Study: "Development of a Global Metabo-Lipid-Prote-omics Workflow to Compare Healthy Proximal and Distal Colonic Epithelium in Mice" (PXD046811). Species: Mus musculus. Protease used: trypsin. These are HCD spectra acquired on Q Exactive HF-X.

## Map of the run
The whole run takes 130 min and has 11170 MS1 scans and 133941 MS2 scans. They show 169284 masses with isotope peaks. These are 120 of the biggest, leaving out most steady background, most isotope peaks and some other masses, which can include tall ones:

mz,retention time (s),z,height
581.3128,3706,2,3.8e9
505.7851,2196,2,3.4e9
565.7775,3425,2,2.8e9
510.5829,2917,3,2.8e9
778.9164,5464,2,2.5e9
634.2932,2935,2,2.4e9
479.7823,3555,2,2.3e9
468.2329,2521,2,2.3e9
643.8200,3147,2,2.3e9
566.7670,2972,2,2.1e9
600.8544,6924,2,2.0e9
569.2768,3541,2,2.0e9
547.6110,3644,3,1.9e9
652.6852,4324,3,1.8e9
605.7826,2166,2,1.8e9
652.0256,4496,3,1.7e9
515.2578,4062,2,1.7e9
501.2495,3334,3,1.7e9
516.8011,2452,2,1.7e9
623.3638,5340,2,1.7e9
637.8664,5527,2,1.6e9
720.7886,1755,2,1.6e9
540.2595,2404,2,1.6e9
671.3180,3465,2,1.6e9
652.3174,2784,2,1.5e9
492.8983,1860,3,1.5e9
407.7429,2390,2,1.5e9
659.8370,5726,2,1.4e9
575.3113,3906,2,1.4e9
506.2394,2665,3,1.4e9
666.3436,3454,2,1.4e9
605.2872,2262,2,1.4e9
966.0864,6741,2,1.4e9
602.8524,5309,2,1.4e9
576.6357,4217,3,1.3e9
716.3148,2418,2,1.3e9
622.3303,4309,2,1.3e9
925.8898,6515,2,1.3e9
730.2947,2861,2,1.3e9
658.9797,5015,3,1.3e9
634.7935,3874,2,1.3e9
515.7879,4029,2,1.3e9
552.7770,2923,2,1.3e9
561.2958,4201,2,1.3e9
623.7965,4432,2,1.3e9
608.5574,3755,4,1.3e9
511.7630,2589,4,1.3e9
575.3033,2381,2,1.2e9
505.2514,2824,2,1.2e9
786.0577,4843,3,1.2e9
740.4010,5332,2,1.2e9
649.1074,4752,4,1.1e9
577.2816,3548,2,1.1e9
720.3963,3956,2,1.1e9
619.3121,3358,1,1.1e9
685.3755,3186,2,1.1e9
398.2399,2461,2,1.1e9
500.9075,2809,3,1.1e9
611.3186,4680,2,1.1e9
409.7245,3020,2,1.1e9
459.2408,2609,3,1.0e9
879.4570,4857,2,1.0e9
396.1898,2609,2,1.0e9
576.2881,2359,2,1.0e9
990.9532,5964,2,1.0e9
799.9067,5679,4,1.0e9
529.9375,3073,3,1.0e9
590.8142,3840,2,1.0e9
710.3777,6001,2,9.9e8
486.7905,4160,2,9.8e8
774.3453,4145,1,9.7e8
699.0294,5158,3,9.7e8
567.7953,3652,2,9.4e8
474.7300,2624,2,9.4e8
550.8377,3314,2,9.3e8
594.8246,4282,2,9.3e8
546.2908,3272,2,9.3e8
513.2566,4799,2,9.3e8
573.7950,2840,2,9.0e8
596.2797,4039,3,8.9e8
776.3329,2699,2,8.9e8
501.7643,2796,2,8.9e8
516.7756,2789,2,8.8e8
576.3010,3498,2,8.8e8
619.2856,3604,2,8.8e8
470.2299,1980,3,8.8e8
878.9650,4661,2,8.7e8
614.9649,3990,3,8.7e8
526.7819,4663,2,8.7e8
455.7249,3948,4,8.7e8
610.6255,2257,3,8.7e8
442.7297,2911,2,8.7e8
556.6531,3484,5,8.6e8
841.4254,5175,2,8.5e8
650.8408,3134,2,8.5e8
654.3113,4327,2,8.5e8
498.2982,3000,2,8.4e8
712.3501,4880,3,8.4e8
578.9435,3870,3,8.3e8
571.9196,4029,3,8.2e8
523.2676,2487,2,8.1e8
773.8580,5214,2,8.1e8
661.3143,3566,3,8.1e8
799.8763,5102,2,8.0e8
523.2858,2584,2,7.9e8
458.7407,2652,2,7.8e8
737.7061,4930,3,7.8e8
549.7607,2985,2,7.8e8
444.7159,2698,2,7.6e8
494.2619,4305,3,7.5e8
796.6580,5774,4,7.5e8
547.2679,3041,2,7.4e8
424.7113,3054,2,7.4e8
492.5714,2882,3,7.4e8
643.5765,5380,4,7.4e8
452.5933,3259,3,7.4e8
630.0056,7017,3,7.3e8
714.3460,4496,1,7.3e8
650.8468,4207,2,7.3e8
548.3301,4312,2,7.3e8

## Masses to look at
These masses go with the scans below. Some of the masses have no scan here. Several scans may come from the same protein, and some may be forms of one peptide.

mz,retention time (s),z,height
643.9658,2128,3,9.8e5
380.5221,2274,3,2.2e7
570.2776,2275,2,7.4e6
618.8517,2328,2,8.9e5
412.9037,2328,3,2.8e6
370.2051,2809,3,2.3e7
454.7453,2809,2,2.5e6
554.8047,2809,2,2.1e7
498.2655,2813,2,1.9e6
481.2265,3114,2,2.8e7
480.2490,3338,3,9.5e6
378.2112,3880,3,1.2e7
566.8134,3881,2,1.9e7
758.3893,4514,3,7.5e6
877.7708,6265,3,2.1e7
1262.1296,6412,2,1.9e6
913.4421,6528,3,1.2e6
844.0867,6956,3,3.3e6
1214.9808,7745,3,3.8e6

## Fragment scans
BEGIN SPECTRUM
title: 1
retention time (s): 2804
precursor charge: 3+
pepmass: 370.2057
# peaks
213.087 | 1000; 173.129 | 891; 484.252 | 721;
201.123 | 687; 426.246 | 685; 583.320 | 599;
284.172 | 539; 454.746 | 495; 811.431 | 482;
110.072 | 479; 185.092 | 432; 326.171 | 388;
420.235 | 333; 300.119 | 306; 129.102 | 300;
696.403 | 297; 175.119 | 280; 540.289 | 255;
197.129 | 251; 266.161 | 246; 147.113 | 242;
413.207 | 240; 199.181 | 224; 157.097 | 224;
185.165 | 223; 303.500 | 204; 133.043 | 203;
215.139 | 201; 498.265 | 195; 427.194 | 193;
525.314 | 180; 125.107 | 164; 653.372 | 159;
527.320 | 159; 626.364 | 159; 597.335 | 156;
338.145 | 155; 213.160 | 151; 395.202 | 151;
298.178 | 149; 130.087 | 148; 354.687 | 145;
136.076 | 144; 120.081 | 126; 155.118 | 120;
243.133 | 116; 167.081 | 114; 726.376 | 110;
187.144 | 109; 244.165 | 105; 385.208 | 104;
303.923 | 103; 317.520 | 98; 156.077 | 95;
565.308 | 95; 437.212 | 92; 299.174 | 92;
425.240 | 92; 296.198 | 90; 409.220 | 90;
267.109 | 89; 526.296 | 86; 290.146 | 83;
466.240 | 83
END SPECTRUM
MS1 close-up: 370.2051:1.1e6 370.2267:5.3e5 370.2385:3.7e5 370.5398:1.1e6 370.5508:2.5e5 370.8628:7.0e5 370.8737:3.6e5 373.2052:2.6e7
Interpreted peaks: 147.113 is y1 | 284.172 is y2 | 484.252 is y4 | 583.320 is y5 | 811.431 is y7 | 454.746 is y8++ | 303.500 is y8+++ | 498.265 is y9++ | 201.123 is b2 | 298.178 is b3 | 413.207 is b4 | 129.102 is y1-H2O | 130.087 is y1-NH3 | 266.161 is y2-H2O | 395.202 is y3-H2O | 466.240 is y4-H2O | 565.308 is y5-H2O | 173.129 is a2 | 385.208 is a4 | 157.097 is int SP-CO | 167.081 is int SP-H2O | 185.092 is int SP | 185.165 is int IV-CO | 213.087 is int PD | 213.160 is int IV | 267.109 is int EH | 300.119 is int SPD | 326.171 is int PDI | 338.145 is int AEH | 425.240 is int PDIV | 437.212 is int VAEH | 110.072 is imm. H
Top candidate: LSPDIVAEHK (0.99)

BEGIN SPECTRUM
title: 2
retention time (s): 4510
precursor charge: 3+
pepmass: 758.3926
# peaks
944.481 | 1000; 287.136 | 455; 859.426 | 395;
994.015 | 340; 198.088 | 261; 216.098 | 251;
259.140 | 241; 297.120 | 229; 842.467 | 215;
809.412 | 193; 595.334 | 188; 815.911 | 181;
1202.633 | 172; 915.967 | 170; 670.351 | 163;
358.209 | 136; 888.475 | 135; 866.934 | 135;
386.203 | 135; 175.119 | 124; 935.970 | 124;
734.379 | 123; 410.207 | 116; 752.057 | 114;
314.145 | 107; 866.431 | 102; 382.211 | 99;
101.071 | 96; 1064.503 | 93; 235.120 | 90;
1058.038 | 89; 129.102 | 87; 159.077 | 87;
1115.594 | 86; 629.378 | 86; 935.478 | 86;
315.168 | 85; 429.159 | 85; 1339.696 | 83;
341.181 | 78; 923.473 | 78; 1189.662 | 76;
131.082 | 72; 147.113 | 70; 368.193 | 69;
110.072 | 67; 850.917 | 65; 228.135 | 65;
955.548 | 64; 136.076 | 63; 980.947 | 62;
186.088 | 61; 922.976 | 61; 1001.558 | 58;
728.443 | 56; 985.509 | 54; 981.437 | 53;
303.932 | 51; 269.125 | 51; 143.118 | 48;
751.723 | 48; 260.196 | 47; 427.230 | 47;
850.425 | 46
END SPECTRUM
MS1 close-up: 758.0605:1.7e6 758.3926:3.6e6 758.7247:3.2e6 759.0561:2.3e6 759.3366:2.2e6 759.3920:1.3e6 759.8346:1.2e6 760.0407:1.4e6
Interpreted peaks: 175.119 is y1 | 629.378 is y5 | 728.443 is y6 | 888.475 is y7 | 1001.558 is y8 | 1115.594 is y9 | 1202.633 is y10 | 1339.696 is y11 | 670.351 is y11++ | 734.379 is y13++ | 815.911 is y14++ | 859.426 is y15++ | 915.967 is y16++ | 944.481 is y17++ | 994.015 is y18++ | 1058.038 is y20++ | 159.077 is b2 | 216.098 is b3 | 287.136 is b4 | 386.203 is b5 | 850.425 is y15-H2O++ | 850.917 is y15-NH3++ | 935.478 is y17-H2O++ | 935.970 is y17-NH3++ | 985.509 is y18-NH3++ | 198.088 is b3-H2O | 269.125 is b4-H2O | 368.193 is b5-H2O | 131.082 is a2 | 259.140 is a4 | 358.209 is a5 | 228.135 is int NL | 315.168 is int SNL | 101.071 is imm. Q | 110.072 is imm. H | 136.076 is imm. Y
Top candidate: ASGAVGLSYGAHSNLC[Carbamidomethyl]VNQIVR (0.90)

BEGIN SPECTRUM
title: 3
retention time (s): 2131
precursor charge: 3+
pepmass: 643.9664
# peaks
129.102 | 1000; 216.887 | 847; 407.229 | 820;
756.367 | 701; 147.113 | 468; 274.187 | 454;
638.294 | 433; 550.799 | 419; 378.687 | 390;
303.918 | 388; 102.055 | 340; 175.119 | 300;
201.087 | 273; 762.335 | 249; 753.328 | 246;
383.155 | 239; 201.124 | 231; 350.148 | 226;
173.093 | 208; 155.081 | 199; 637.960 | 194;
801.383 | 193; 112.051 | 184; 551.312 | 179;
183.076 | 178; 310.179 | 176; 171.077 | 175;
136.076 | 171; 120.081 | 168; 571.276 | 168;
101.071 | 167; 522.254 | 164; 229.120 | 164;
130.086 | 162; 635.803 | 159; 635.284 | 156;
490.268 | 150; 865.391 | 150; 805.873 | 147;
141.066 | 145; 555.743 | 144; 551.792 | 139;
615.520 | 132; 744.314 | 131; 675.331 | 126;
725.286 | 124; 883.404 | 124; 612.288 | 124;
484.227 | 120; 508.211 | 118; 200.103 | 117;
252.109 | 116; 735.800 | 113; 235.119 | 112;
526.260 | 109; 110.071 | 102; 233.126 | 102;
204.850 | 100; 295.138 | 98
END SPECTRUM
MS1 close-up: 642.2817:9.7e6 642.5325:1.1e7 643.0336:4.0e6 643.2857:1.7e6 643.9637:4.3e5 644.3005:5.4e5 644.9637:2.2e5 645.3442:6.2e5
Interpreted peaks: 147.113 is y1 | 310.179 is y2 | 407.229 is y3 | 522.254 is y4 | 756.367 is y6 | 378.687 is y6++ | 201.087 is b2 | 762.335 is b15++ | 129.102 is y1-H2O | 130.086 is y1-NH3 | 183.076 is b2-H2O | 383.155 is b4-H2O | 753.328 is b15-H2O++ | 102.055 is a1 | 173.093 is a2 | 637.960 is parent-H2O+++ | 638.294 is parent-NH3+++ | 235.119 is int PH | 350.148 is int PHD | 110.071 is imm. H | 136.076 is imm. Y
Top candidate: EAEAAKATEDGTPHDPYK (0.90)

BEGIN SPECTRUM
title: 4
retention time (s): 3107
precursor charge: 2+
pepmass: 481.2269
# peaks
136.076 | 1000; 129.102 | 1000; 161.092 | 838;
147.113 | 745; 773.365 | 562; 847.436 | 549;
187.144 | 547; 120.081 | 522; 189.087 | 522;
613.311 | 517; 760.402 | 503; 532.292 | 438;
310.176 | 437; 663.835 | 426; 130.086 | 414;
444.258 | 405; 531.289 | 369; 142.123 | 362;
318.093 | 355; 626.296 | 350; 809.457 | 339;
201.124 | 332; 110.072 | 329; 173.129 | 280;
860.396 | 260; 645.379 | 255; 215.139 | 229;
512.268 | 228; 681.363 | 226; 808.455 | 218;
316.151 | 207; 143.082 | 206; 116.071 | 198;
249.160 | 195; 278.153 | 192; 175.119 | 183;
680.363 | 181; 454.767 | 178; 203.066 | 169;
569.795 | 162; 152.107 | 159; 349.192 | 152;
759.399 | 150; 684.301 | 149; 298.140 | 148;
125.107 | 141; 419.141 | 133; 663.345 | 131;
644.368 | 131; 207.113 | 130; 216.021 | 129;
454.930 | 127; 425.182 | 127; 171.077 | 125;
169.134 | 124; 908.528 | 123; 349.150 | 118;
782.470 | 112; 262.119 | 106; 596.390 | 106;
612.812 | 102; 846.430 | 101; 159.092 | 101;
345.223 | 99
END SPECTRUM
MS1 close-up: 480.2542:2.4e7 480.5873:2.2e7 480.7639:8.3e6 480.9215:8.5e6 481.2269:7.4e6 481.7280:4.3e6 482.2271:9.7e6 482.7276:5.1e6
Interpreted peaks: 147.113 is y1 | 278.153 is y2 | 349.192 is y3 | 626.296 is y5 | 773.365 is y6 | 860.396 is y7 | 189.087 is b2 | 684.301 is b6 | 129.102 is y1-H2O | 130.086 is y1-NH3 | 171.077 is b2-H2O | 161.092 is a2 | 349.150 is int SFN | 425.182 is int FNY | 120.081 is imm. F | 136.076 is imm. Y
Top candidate: TSFNYAMK (0.99)

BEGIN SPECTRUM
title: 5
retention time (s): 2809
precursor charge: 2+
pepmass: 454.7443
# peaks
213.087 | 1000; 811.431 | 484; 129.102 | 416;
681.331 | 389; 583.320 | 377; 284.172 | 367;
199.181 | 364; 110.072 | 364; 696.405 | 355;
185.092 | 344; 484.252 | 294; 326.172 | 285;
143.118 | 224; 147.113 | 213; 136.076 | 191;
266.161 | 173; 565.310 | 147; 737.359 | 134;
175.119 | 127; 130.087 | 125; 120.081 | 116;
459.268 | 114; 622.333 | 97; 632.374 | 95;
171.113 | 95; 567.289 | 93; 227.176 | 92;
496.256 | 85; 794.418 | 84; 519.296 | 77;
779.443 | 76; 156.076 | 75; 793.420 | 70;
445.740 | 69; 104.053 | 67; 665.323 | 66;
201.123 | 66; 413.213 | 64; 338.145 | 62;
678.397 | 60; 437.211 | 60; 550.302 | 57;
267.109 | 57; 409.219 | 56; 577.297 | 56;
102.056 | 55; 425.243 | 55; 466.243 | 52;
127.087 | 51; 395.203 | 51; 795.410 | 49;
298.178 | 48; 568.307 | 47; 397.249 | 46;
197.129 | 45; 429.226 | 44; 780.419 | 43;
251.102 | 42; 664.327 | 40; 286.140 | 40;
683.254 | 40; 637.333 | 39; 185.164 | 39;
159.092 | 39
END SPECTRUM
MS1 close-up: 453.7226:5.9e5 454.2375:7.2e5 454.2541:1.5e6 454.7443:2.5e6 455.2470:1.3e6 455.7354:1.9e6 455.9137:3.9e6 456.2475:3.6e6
Compared with scan 1, the neutral mass is about 200.12 Da lighter. The two peak together, so the shorter may have broken off the longer in the ion source. Recurring here: that scan's y1, y2, y4, y5 and y7. Shifted by that mass: scan 1's b4 to 213.087 (b2 here).
Interpreted peaks: 147.113 is y1 | 284.172 is y2 | 413.213 is y3 | 484.252 is y4 | 583.320 is y5 | 696.405 is y6 | 811.431 is y7 | 213.087 is b2 | 326.172 is b3 | 425.243 is b4 | 129.102 is y1-H2O | 130.087 is y1-NH3 | 266.161 is y2-H2O | 395.203 is y3-H2O | 466.243 is y4-H2O | 565.310 is y5-H2O | 678.397 is y6-H2O | 793.420 is y7-H2O | 185.092 is a2 | 298.178 is a3 | 445.740 is parent-H2O++ | 143.118 is int VA-CO | 171.113 is int VA | 267.109 is int EH | 338.145 is int AEH | 437.211 is int VAEH | 102.056 is imm. E | 110.072 is imm. H
Top candidate: PDIVAEHK (0.99)

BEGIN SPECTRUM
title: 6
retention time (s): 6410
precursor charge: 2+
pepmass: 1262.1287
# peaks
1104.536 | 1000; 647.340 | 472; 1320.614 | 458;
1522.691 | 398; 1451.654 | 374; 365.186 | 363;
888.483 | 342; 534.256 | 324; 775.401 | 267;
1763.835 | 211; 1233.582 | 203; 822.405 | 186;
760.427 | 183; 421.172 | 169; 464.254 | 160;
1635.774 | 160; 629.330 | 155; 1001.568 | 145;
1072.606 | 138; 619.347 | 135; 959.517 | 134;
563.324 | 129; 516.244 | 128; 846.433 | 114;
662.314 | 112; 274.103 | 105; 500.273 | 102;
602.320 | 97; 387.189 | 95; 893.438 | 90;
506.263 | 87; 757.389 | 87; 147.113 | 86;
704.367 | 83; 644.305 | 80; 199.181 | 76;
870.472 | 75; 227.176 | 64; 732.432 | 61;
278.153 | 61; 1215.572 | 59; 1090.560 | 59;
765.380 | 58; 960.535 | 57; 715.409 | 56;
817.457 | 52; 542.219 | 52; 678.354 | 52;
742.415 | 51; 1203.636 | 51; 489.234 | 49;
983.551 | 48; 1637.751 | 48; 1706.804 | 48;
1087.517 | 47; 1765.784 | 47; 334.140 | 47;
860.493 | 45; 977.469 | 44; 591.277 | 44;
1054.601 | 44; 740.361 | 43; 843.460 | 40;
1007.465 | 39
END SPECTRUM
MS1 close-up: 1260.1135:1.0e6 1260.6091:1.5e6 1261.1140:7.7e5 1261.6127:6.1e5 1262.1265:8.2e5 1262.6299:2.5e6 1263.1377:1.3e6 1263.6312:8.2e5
Interpreted peaks: 147.113 is y1 | 278.153 is y2 | 365.186 is y3 | 464.254 is y4 | 563.324 is y5 | 678.354 is y6 | 765.380 is y7 | 822.405 is y8 | 893.438 is y9 | 1104.536 is y11 | 1233.582 is y12 | 1320.614 is y13 | 1451.654 is y14 | 1522.691 is y15 | 1635.774 is y16 | 1706.804 is y17 | 1763.835 is y18 | 227.176 is b2 | 500.273 is b5 | 647.340 is b6 | 760.427 is b7 | 888.483 is b9 | 1001.568 is b10 | 1072.606 is b11 | 1203.636 is b12 | 1087.517 is y11-NH3 | 1215.572 is y12-H2O | 629.330 is b6-H2O | 742.415 is b7-H2O | 870.472 is b9-H2O | 983.551 is b10-H2O | 1054.601 is b11-H2O | 199.181 is a2 | 619.347 is a6 | 732.432 is a7 | 860.493 is a9 | 274.103 is int SGE | 334.140 is int GEF | 387.189 is int ISGE | 421.172 is int SGEF | 542.219 is int PNAGSD
Top candidate: LISGEFIGALAMSEPNAGSDVVSMK (0.99)

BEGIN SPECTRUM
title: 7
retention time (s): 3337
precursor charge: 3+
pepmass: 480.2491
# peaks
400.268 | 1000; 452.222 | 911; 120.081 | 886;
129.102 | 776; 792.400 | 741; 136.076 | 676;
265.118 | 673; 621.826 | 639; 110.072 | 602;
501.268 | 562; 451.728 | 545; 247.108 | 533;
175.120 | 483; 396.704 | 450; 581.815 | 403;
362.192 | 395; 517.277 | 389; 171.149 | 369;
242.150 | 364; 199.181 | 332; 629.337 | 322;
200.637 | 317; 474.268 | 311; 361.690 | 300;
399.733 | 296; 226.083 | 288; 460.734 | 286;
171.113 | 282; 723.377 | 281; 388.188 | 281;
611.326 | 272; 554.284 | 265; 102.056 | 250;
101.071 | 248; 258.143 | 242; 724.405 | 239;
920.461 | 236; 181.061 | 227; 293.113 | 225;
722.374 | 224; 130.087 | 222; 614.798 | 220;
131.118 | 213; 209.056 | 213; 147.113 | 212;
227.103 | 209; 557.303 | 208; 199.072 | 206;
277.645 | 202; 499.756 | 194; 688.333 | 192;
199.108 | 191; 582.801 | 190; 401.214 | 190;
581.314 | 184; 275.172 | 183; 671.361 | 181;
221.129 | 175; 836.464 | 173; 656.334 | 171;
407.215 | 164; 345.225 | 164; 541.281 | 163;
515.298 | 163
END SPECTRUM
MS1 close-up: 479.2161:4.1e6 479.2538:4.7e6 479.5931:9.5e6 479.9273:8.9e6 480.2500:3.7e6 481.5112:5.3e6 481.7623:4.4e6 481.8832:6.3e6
Interpreted peaks: 175.120 is y1 | 400.268 is y3 | 200.637 is y3++ | 515.298 is y4 | 629.337 is y5 | 792.400 is y6 | 396.704 is y6++ | 920.461 is y7 | 460.734 is y7++ | 517.277 is y8++ | 293.113 is b2 | 611.326 is y5-H2O | 451.728 is y7-H2O++ | 452.222 is y7-NH3++ | 388.188 is b3-H2O | 501.268 is b4-H2O | 102.056 is a1 | 265.118 is a2 | 242.150 is int LQ | 101.071 is imm. Q | 136.076 is imm. Y
Top candidate: EYLLQYNDPKR (0.99)

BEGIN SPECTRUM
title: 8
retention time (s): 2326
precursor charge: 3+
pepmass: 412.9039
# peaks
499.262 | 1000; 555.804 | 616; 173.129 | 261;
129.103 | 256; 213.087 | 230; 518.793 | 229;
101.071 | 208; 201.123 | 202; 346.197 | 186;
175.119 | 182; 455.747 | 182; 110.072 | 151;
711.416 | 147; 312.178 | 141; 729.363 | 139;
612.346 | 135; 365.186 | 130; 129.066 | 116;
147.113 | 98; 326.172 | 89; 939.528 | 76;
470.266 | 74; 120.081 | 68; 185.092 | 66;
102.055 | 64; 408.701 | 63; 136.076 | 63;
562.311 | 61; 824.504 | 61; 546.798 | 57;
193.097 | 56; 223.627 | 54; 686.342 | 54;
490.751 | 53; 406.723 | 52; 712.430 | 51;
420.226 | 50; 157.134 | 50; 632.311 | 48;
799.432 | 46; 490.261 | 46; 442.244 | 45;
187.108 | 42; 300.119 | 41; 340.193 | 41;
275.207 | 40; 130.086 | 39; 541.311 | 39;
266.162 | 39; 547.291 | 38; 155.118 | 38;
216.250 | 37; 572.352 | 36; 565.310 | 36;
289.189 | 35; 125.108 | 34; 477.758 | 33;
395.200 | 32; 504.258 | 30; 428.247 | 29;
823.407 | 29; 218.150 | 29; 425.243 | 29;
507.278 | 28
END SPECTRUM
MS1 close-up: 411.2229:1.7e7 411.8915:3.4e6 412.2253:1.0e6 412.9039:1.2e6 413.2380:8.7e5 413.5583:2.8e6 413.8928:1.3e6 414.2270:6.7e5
Compared with scan 1, the neutral mass is about 128.09 Da heavier. The peaks in common include scan 1's b2 and y1. Moved by the same mass, divided by the ion's charge: scan 1's y4 to 612.346 (y5 here), y5 to 711.416 (y6 here), y7 to 939.528 (y8 here), y8++ to 518.793 (y9++ here), y8+++ to 346.197 (y9+++ here).
Interpreted peaks: 147.113 is y1 | 275.207 is y2 | 541.311 is y4 | 612.346 is y5 | 711.416 is y6 | 824.504 is y7 | 939.528 is y8 | 470.266 is y8++ | 518.793 is y9++ | 346.197 is y9+++ | 562.311 is y10++ | 201.123 is b2 | 129.103 is y1-H2O | 130.086 is y1-NH3 | 173.129 is a2 | 300.119 is int SPD | 326.172 is int PDI | 425.243 is int PDIV | 102.055 is imm. E | 110.072 is imm. H
Top candidate: LSPDIVAEHKK (0.99)

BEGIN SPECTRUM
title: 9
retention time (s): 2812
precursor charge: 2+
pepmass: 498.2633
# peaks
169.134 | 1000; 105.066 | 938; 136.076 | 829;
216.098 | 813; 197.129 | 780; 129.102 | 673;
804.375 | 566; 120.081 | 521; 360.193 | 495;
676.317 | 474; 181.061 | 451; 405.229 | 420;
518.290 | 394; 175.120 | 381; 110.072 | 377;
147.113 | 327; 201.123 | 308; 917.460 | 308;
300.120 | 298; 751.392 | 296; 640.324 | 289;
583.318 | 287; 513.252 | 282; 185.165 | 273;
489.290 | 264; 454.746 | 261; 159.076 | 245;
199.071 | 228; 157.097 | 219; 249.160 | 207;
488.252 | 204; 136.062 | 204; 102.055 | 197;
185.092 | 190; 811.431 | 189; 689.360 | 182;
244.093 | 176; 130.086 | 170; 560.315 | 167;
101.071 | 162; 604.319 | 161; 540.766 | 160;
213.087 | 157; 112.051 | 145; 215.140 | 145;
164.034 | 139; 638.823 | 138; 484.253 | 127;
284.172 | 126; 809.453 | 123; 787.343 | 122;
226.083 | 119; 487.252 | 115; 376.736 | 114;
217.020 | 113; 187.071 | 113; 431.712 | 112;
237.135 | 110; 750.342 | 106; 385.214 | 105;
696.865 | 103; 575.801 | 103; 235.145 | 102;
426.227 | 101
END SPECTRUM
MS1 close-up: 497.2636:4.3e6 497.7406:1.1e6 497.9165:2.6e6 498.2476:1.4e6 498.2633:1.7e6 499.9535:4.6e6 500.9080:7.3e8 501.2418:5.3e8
Against scan 5, the neutral mass is about 87.04 Da heavier. The peaks in common include that scan's y1, y2, y4 and y7. Moved by the same mass: scan 5's b2 to 300.120 (b3 here).
Interpreted peaks: 147.113 is y1 | 284.172 is y2 | 484.253 is y4 | 811.431 is y7 | 454.746 is y8++ | 185.092 is b2 | 300.120 is b3 | 129.102 is y1-H2O | 130.086 is y1-NH3 | 157.097 is a2 | 102.055 is imm. E | 110.072 is imm. H
Top candidate: SPDIVAEHK (0.90)

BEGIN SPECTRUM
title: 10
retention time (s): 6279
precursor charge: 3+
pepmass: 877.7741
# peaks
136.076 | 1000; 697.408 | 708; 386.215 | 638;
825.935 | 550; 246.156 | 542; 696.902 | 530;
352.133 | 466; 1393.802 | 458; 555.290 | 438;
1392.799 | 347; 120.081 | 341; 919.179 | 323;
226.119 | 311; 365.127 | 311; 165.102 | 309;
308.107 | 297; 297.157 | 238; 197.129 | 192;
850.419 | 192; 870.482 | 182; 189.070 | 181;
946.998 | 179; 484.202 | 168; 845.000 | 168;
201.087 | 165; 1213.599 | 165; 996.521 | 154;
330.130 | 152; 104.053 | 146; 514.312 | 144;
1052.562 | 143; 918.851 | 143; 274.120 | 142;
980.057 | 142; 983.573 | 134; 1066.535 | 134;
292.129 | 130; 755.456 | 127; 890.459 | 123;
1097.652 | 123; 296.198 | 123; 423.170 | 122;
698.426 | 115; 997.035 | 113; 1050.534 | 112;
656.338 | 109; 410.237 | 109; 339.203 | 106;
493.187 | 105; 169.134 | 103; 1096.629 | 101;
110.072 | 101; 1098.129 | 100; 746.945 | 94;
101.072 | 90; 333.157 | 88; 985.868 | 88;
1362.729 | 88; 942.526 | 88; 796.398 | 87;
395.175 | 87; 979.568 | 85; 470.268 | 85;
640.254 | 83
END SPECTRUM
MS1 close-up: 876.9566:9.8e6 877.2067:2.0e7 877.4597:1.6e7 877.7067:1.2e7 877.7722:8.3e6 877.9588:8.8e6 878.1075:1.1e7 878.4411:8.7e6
Interpreted peaks: 246.156 is y2 | 555.290 is y5 | 656.338 is y6 | 850.419 is y8 | 1050.534 is y10 | 1213.599 is y11 | 825.935 is y15++ | 890.459 is y16++ | 946.998 is y17++ | 308.107 is b2 | 365.127 is b3 | 640.254 is b5 | 333.157 is int GFQ | 339.203 is int PQL | 493.187 is int C[Carbamidomethyl]GFQ | 101.072 is imm. Q | 110.072 is imm. H | 120.081 is imm. F | 136.076 is imm. Y
Top candidate: FC[Carbamidomethyl]GFQVLEPQLVYSIGHTPPDAR (0.99)

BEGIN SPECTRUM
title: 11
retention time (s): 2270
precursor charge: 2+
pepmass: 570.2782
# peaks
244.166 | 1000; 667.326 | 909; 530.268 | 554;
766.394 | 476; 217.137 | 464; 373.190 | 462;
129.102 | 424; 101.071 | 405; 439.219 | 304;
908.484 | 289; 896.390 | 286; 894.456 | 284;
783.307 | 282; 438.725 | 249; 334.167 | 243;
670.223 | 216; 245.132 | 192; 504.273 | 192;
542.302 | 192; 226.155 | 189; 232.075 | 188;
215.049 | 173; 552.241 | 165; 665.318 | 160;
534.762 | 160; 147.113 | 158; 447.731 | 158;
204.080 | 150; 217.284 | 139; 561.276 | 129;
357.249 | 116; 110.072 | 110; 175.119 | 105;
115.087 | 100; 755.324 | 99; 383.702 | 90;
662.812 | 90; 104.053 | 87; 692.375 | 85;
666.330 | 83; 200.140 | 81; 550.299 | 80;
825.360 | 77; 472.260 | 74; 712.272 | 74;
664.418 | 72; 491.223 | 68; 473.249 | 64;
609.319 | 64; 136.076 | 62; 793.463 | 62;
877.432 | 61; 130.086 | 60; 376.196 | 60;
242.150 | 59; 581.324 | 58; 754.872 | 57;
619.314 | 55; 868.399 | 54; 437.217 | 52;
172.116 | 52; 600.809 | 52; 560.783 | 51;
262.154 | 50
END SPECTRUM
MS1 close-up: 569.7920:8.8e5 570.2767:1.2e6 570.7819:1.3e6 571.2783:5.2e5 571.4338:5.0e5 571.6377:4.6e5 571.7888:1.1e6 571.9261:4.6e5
Interpreted peaks: 147.113 is y1 | 244.166 is y2 | 357.249 is y3 | 664.418 is y6 | 793.463 is y7 | 908.484 is y8 | 534.762 is y9++ | 232.075 is b2 | 670.223 is b6 | 783.307 is b7 | 896.390 is b8 | 129.102 is y1-H2O | 130.086 is y1-NH3 | 226.155 is y2-H2O | 204.080 is a2 | 868.399 is a8 | 561.276 is parent-H2O++ | 437.217 is int EGHI | 110.072 is imm. H
Top candidate: AC[Carbamidomethyl]DEGHIIPK (0.99)

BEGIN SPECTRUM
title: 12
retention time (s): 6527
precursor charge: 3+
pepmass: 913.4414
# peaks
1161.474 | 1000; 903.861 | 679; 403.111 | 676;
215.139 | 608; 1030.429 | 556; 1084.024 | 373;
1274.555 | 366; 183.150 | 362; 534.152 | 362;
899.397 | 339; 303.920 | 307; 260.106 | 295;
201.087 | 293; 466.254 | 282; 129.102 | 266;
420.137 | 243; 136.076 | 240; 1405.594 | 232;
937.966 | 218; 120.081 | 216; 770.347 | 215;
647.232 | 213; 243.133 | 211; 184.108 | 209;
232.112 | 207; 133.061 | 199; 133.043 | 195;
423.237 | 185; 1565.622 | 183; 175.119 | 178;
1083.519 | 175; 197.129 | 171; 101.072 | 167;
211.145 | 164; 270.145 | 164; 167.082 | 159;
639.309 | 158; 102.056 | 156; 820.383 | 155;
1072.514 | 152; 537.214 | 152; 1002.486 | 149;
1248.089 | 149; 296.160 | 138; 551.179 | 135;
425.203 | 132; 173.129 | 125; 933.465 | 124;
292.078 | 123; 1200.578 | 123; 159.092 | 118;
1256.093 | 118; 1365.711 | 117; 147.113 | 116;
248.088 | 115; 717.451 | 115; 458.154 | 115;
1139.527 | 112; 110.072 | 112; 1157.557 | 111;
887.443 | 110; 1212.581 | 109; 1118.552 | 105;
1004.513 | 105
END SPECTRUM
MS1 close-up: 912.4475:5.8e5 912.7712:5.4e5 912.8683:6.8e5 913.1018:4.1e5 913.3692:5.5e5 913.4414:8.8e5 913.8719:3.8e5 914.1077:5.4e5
Interpreted peaks: 147.113 is y1 | 717.451 is y6 | 1365.711 is y11 | 1083.519 is y17++ | 243.133 is b2 | 129.102 is y1-H2O | 296.160 is b3-H2O | 425.203 is b4-H2O | 102.056 is a1 | 215.139 is a2 | 101.072 is imm. Q | 120.081 is imm. F | 136.076 is imm. Y | 1084.024 is y17++ isotope
Top candidate: ELAEQYETEMFDYEQLSELLKK as its M+2 isotope (0.45) / ELAEQYETEMFDYEQ[Deamidated]LSELLKK as its M+1 isotope (0.10)
The extra dalton could be deamidation or an isotope peak.

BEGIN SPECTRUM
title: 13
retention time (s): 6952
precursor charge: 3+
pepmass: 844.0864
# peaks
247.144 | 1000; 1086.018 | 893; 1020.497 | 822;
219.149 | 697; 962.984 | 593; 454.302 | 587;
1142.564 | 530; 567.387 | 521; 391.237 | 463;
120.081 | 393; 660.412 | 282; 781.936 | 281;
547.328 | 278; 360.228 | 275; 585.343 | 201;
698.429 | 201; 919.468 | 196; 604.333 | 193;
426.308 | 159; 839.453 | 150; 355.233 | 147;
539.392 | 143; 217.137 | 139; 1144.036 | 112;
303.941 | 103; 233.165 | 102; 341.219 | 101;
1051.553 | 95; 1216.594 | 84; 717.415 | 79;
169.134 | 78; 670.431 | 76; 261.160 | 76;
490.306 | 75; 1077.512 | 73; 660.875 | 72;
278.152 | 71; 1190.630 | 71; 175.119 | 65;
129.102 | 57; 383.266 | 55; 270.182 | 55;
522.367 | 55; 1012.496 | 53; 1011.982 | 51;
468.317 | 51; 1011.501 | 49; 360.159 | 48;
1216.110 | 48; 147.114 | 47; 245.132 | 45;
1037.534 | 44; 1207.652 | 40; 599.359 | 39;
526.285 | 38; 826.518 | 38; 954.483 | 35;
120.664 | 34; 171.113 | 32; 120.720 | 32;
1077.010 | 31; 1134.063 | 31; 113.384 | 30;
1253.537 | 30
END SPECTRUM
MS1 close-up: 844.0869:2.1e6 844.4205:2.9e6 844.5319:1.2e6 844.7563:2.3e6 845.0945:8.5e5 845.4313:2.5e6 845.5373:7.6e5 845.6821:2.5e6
Interpreted peaks: 1207.652 is y10 | 604.333 is y10++ | 660.875 is y11++ | 717.415 is y12++ | 781.936 is y13++ | 839.453 is y14++ | 919.468 is y15++ | 962.984 is y16++ | 1020.497 is y17++ | 1086.018 is y18++ | 1142.564 is y19++ | 1216.110 is y20++ | 247.144 is b2 | 360.228 is b3 | 1190.630 is y10-NH3 | 954.483 is y16-NH3++ | 1011.501 is y17-H2O++ | 1011.982 is y17-NH3++ | 1077.010 is y18-H2O++ | 1077.512 is y18-NH3++ | 1134.063 is y19-NH3++ | 219.149 is a2 | 217.137 is int IM-CO | 233.165 is int FI-CO | 245.132 is int IM | 261.160 is int FI | 360.159 is int IMD | 120.081 is imm. F
Top candidate: VFIMDSC[Carbamidomethyl]DELIPEYLNFIRGV (0.99)

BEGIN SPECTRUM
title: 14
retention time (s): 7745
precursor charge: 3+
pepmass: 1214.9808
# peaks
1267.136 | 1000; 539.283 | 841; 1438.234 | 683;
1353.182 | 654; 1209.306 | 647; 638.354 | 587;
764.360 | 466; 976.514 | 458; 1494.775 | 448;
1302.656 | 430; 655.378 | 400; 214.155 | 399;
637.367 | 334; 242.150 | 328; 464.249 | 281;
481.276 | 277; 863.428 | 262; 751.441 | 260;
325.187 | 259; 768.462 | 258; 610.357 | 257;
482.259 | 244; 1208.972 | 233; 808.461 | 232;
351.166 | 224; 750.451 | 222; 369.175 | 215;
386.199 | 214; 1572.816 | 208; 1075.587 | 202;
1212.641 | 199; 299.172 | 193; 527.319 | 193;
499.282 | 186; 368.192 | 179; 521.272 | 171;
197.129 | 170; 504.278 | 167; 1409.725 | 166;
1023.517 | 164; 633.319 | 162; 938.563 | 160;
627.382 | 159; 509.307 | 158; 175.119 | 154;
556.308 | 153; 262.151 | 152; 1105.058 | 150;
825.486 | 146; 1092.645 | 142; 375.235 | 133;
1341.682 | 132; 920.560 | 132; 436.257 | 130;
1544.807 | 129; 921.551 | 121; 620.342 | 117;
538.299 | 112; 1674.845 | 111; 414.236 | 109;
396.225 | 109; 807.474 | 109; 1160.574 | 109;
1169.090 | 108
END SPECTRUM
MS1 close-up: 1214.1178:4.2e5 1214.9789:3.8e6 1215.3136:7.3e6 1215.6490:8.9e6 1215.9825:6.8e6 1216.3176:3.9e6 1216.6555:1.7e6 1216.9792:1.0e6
Interpreted peaks: 175.119 is y1 | 262.151 is y2 | 375.235 is y3 | 504.278 is y4 | 633.319 is y5 | 764.360 is y6 | 863.428 is y7 | 976.514 is y8 | 1075.587 is y9 | 538.299 is y9++ | 1212.641 is y10 | 1341.682 is y11 | 1674.845 is y14 | 1023.517 is y19++ | 1105.058 is y20++ | 1169.090 is y21++ | 1267.136 is y23++ | 1302.656 is y24++ | 1353.182 is y25++ | 1409.725 is y26++ | 1438.234 is y27++ | 1494.775 is y28++ | 1572.816 is y30++ | 242.150 is b2 | 299.172 is b3 | 386.199 is b4 | 499.282 is b5 | 556.308 is b6 | 655.378 is b7 | 768.462 is b8 | 825.486 is b9 | 938.563 is b10 | 1160.574 is y21-NH3++ | 368.192 is b4-H2O | 369.175 is b4-NH3 | 481.276 is b5-H2O | 482.259 is b5-NH3 | 539.283 is b6-NH3 | 637.367 is b7-H2O | 638.354 is b7-NH3 | 750.451 is b8-H2O | 751.441 is b8-NH3 | 807.474 is b9-H2O | 808.461 is b9-NH3 | 920.560 is b10-H2O | 1092.645 is b12-H2O | 214.155 is a2 | 627.382 is a7 | 1208.972 is parent-H2O+++ | 1209.306 is parent-NH3+++ | 197.129 is int PV | 325.187 is int PVQ | 396.225 is int APVQ
Top candidate: QLGSLGVLGITAPVQYGGSGLGYLEHVLVMEEISR (0.99)

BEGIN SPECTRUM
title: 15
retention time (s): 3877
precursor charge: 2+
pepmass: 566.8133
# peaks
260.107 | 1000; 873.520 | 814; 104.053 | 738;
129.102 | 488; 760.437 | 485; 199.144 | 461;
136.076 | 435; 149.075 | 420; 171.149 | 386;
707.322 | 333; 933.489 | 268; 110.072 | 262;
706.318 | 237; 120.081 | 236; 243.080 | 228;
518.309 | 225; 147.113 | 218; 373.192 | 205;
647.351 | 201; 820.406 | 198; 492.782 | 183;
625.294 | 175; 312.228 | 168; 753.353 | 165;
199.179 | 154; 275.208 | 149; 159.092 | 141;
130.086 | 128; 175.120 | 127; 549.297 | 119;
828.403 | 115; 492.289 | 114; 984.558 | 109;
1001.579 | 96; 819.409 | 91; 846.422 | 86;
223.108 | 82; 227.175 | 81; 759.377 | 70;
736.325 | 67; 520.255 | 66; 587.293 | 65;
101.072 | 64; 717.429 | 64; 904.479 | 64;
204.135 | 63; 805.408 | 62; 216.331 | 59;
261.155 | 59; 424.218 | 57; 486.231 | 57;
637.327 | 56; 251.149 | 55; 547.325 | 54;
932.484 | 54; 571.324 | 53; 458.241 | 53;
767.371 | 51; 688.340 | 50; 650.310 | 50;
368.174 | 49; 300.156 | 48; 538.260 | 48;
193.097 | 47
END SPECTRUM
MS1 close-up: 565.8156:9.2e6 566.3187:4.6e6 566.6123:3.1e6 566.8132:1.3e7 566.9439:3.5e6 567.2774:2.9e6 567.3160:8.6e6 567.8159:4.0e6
Interpreted peaks: 147.113 is y1 | 275.208 is y2 | 518.309 is y4 | 647.351 is y5 | 760.437 is y6 | 873.520 is y7 | 1001.579 is y8 | 260.107 is b2 | 373.192 is b3 | 129.102 is y1-H2O | 130.086 is y1-NH3 | 984.558 is y8-NH3 | 492.289 is y8-H2O++ | 492.782 is y8-NH3++ | 243.080 is b2-NH3 | 199.179 is int IL-CO | 227.175 is int IL | 300.156 is int LEG | 101.072 is imm. Q | 104.053 is imm. M | 159.092 is imm. W
Top candidate: MQILEGWKK (0.99)
Probable co-eluting peptide: VVLLGEGC[Carbamidomethyl]VGK/2 at m/z 565.82, with 199.144 is b2 | 204.135 is y2 | 312.228 is b3 | 520.255 is y5 | 706.318 is y7 | 819.409 is y8 | 932.484 is y9

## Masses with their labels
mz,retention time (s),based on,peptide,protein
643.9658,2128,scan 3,EAEAAKATEDGTPHDPYK,Osbp
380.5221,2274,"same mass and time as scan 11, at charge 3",AC[Carbamidomethyl]DEGHIIPK,Ivd
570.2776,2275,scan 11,AC[Carbamidomethyl]DEGHIIPK,Ivd
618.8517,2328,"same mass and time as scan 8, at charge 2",LSPDIVAEHKK,Nqo1
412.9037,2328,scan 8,LSPDIVAEHKK,Nqo1
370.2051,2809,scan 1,LSPDIVAEHK,Nqo1
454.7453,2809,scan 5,PDIVAEHK,Nqo1
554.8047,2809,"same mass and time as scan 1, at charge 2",LSPDIVAEHK,Nqo1
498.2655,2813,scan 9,SPDIVAEHK,Nqo1
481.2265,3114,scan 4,TSFNYAMK,Nqo1
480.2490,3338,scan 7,EYLLQYNDPKR,Ndufb4
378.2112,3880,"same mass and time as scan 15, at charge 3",MQILEGWKK,Nqo1
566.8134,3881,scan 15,MQILEGWKK,Nqo1
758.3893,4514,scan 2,ASGAVGLSYGAHSNLC[Carbamidomethyl]VNQIVR,Ivd
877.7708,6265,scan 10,FC[Carbamidomethyl]GFQVLEPQLVYSIGHTPPDAR,Nqo1
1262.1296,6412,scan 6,LISGEFIGALAMSEPNAGSDVVSMK,Ivd
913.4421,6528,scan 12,ELAEQYETEMFDYEQLSELLKK as its M+2 isotope (only a guess),"Dock1, if the peptide is right"
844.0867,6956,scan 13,VFIMDSC[Carbamidomethyl]DELIPEYLNFIRGV,Hsp90ab1
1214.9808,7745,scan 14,QLGSLGVLGITAPVQYGGSGLGYLEHVLVMEEISR,Ivd

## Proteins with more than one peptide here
- Scans 1, 4, 5, 8, 9, 10 and 15: 7 peptides of NAD(P)H dehydrogenase [quinone] 1 (Nqo1, Q64669). These scans cover residues 16-23, 81-91 and 179-210 of its 274 residues.
- Scans 2, 6, 11 and 14: 4 peptides of Isovaleryl-CoA dehydrogenase, mitochondrial (Ivd, Q9JHI5). These scans cover residues 84-140, 154-178 and 347-356 of its 424 residues.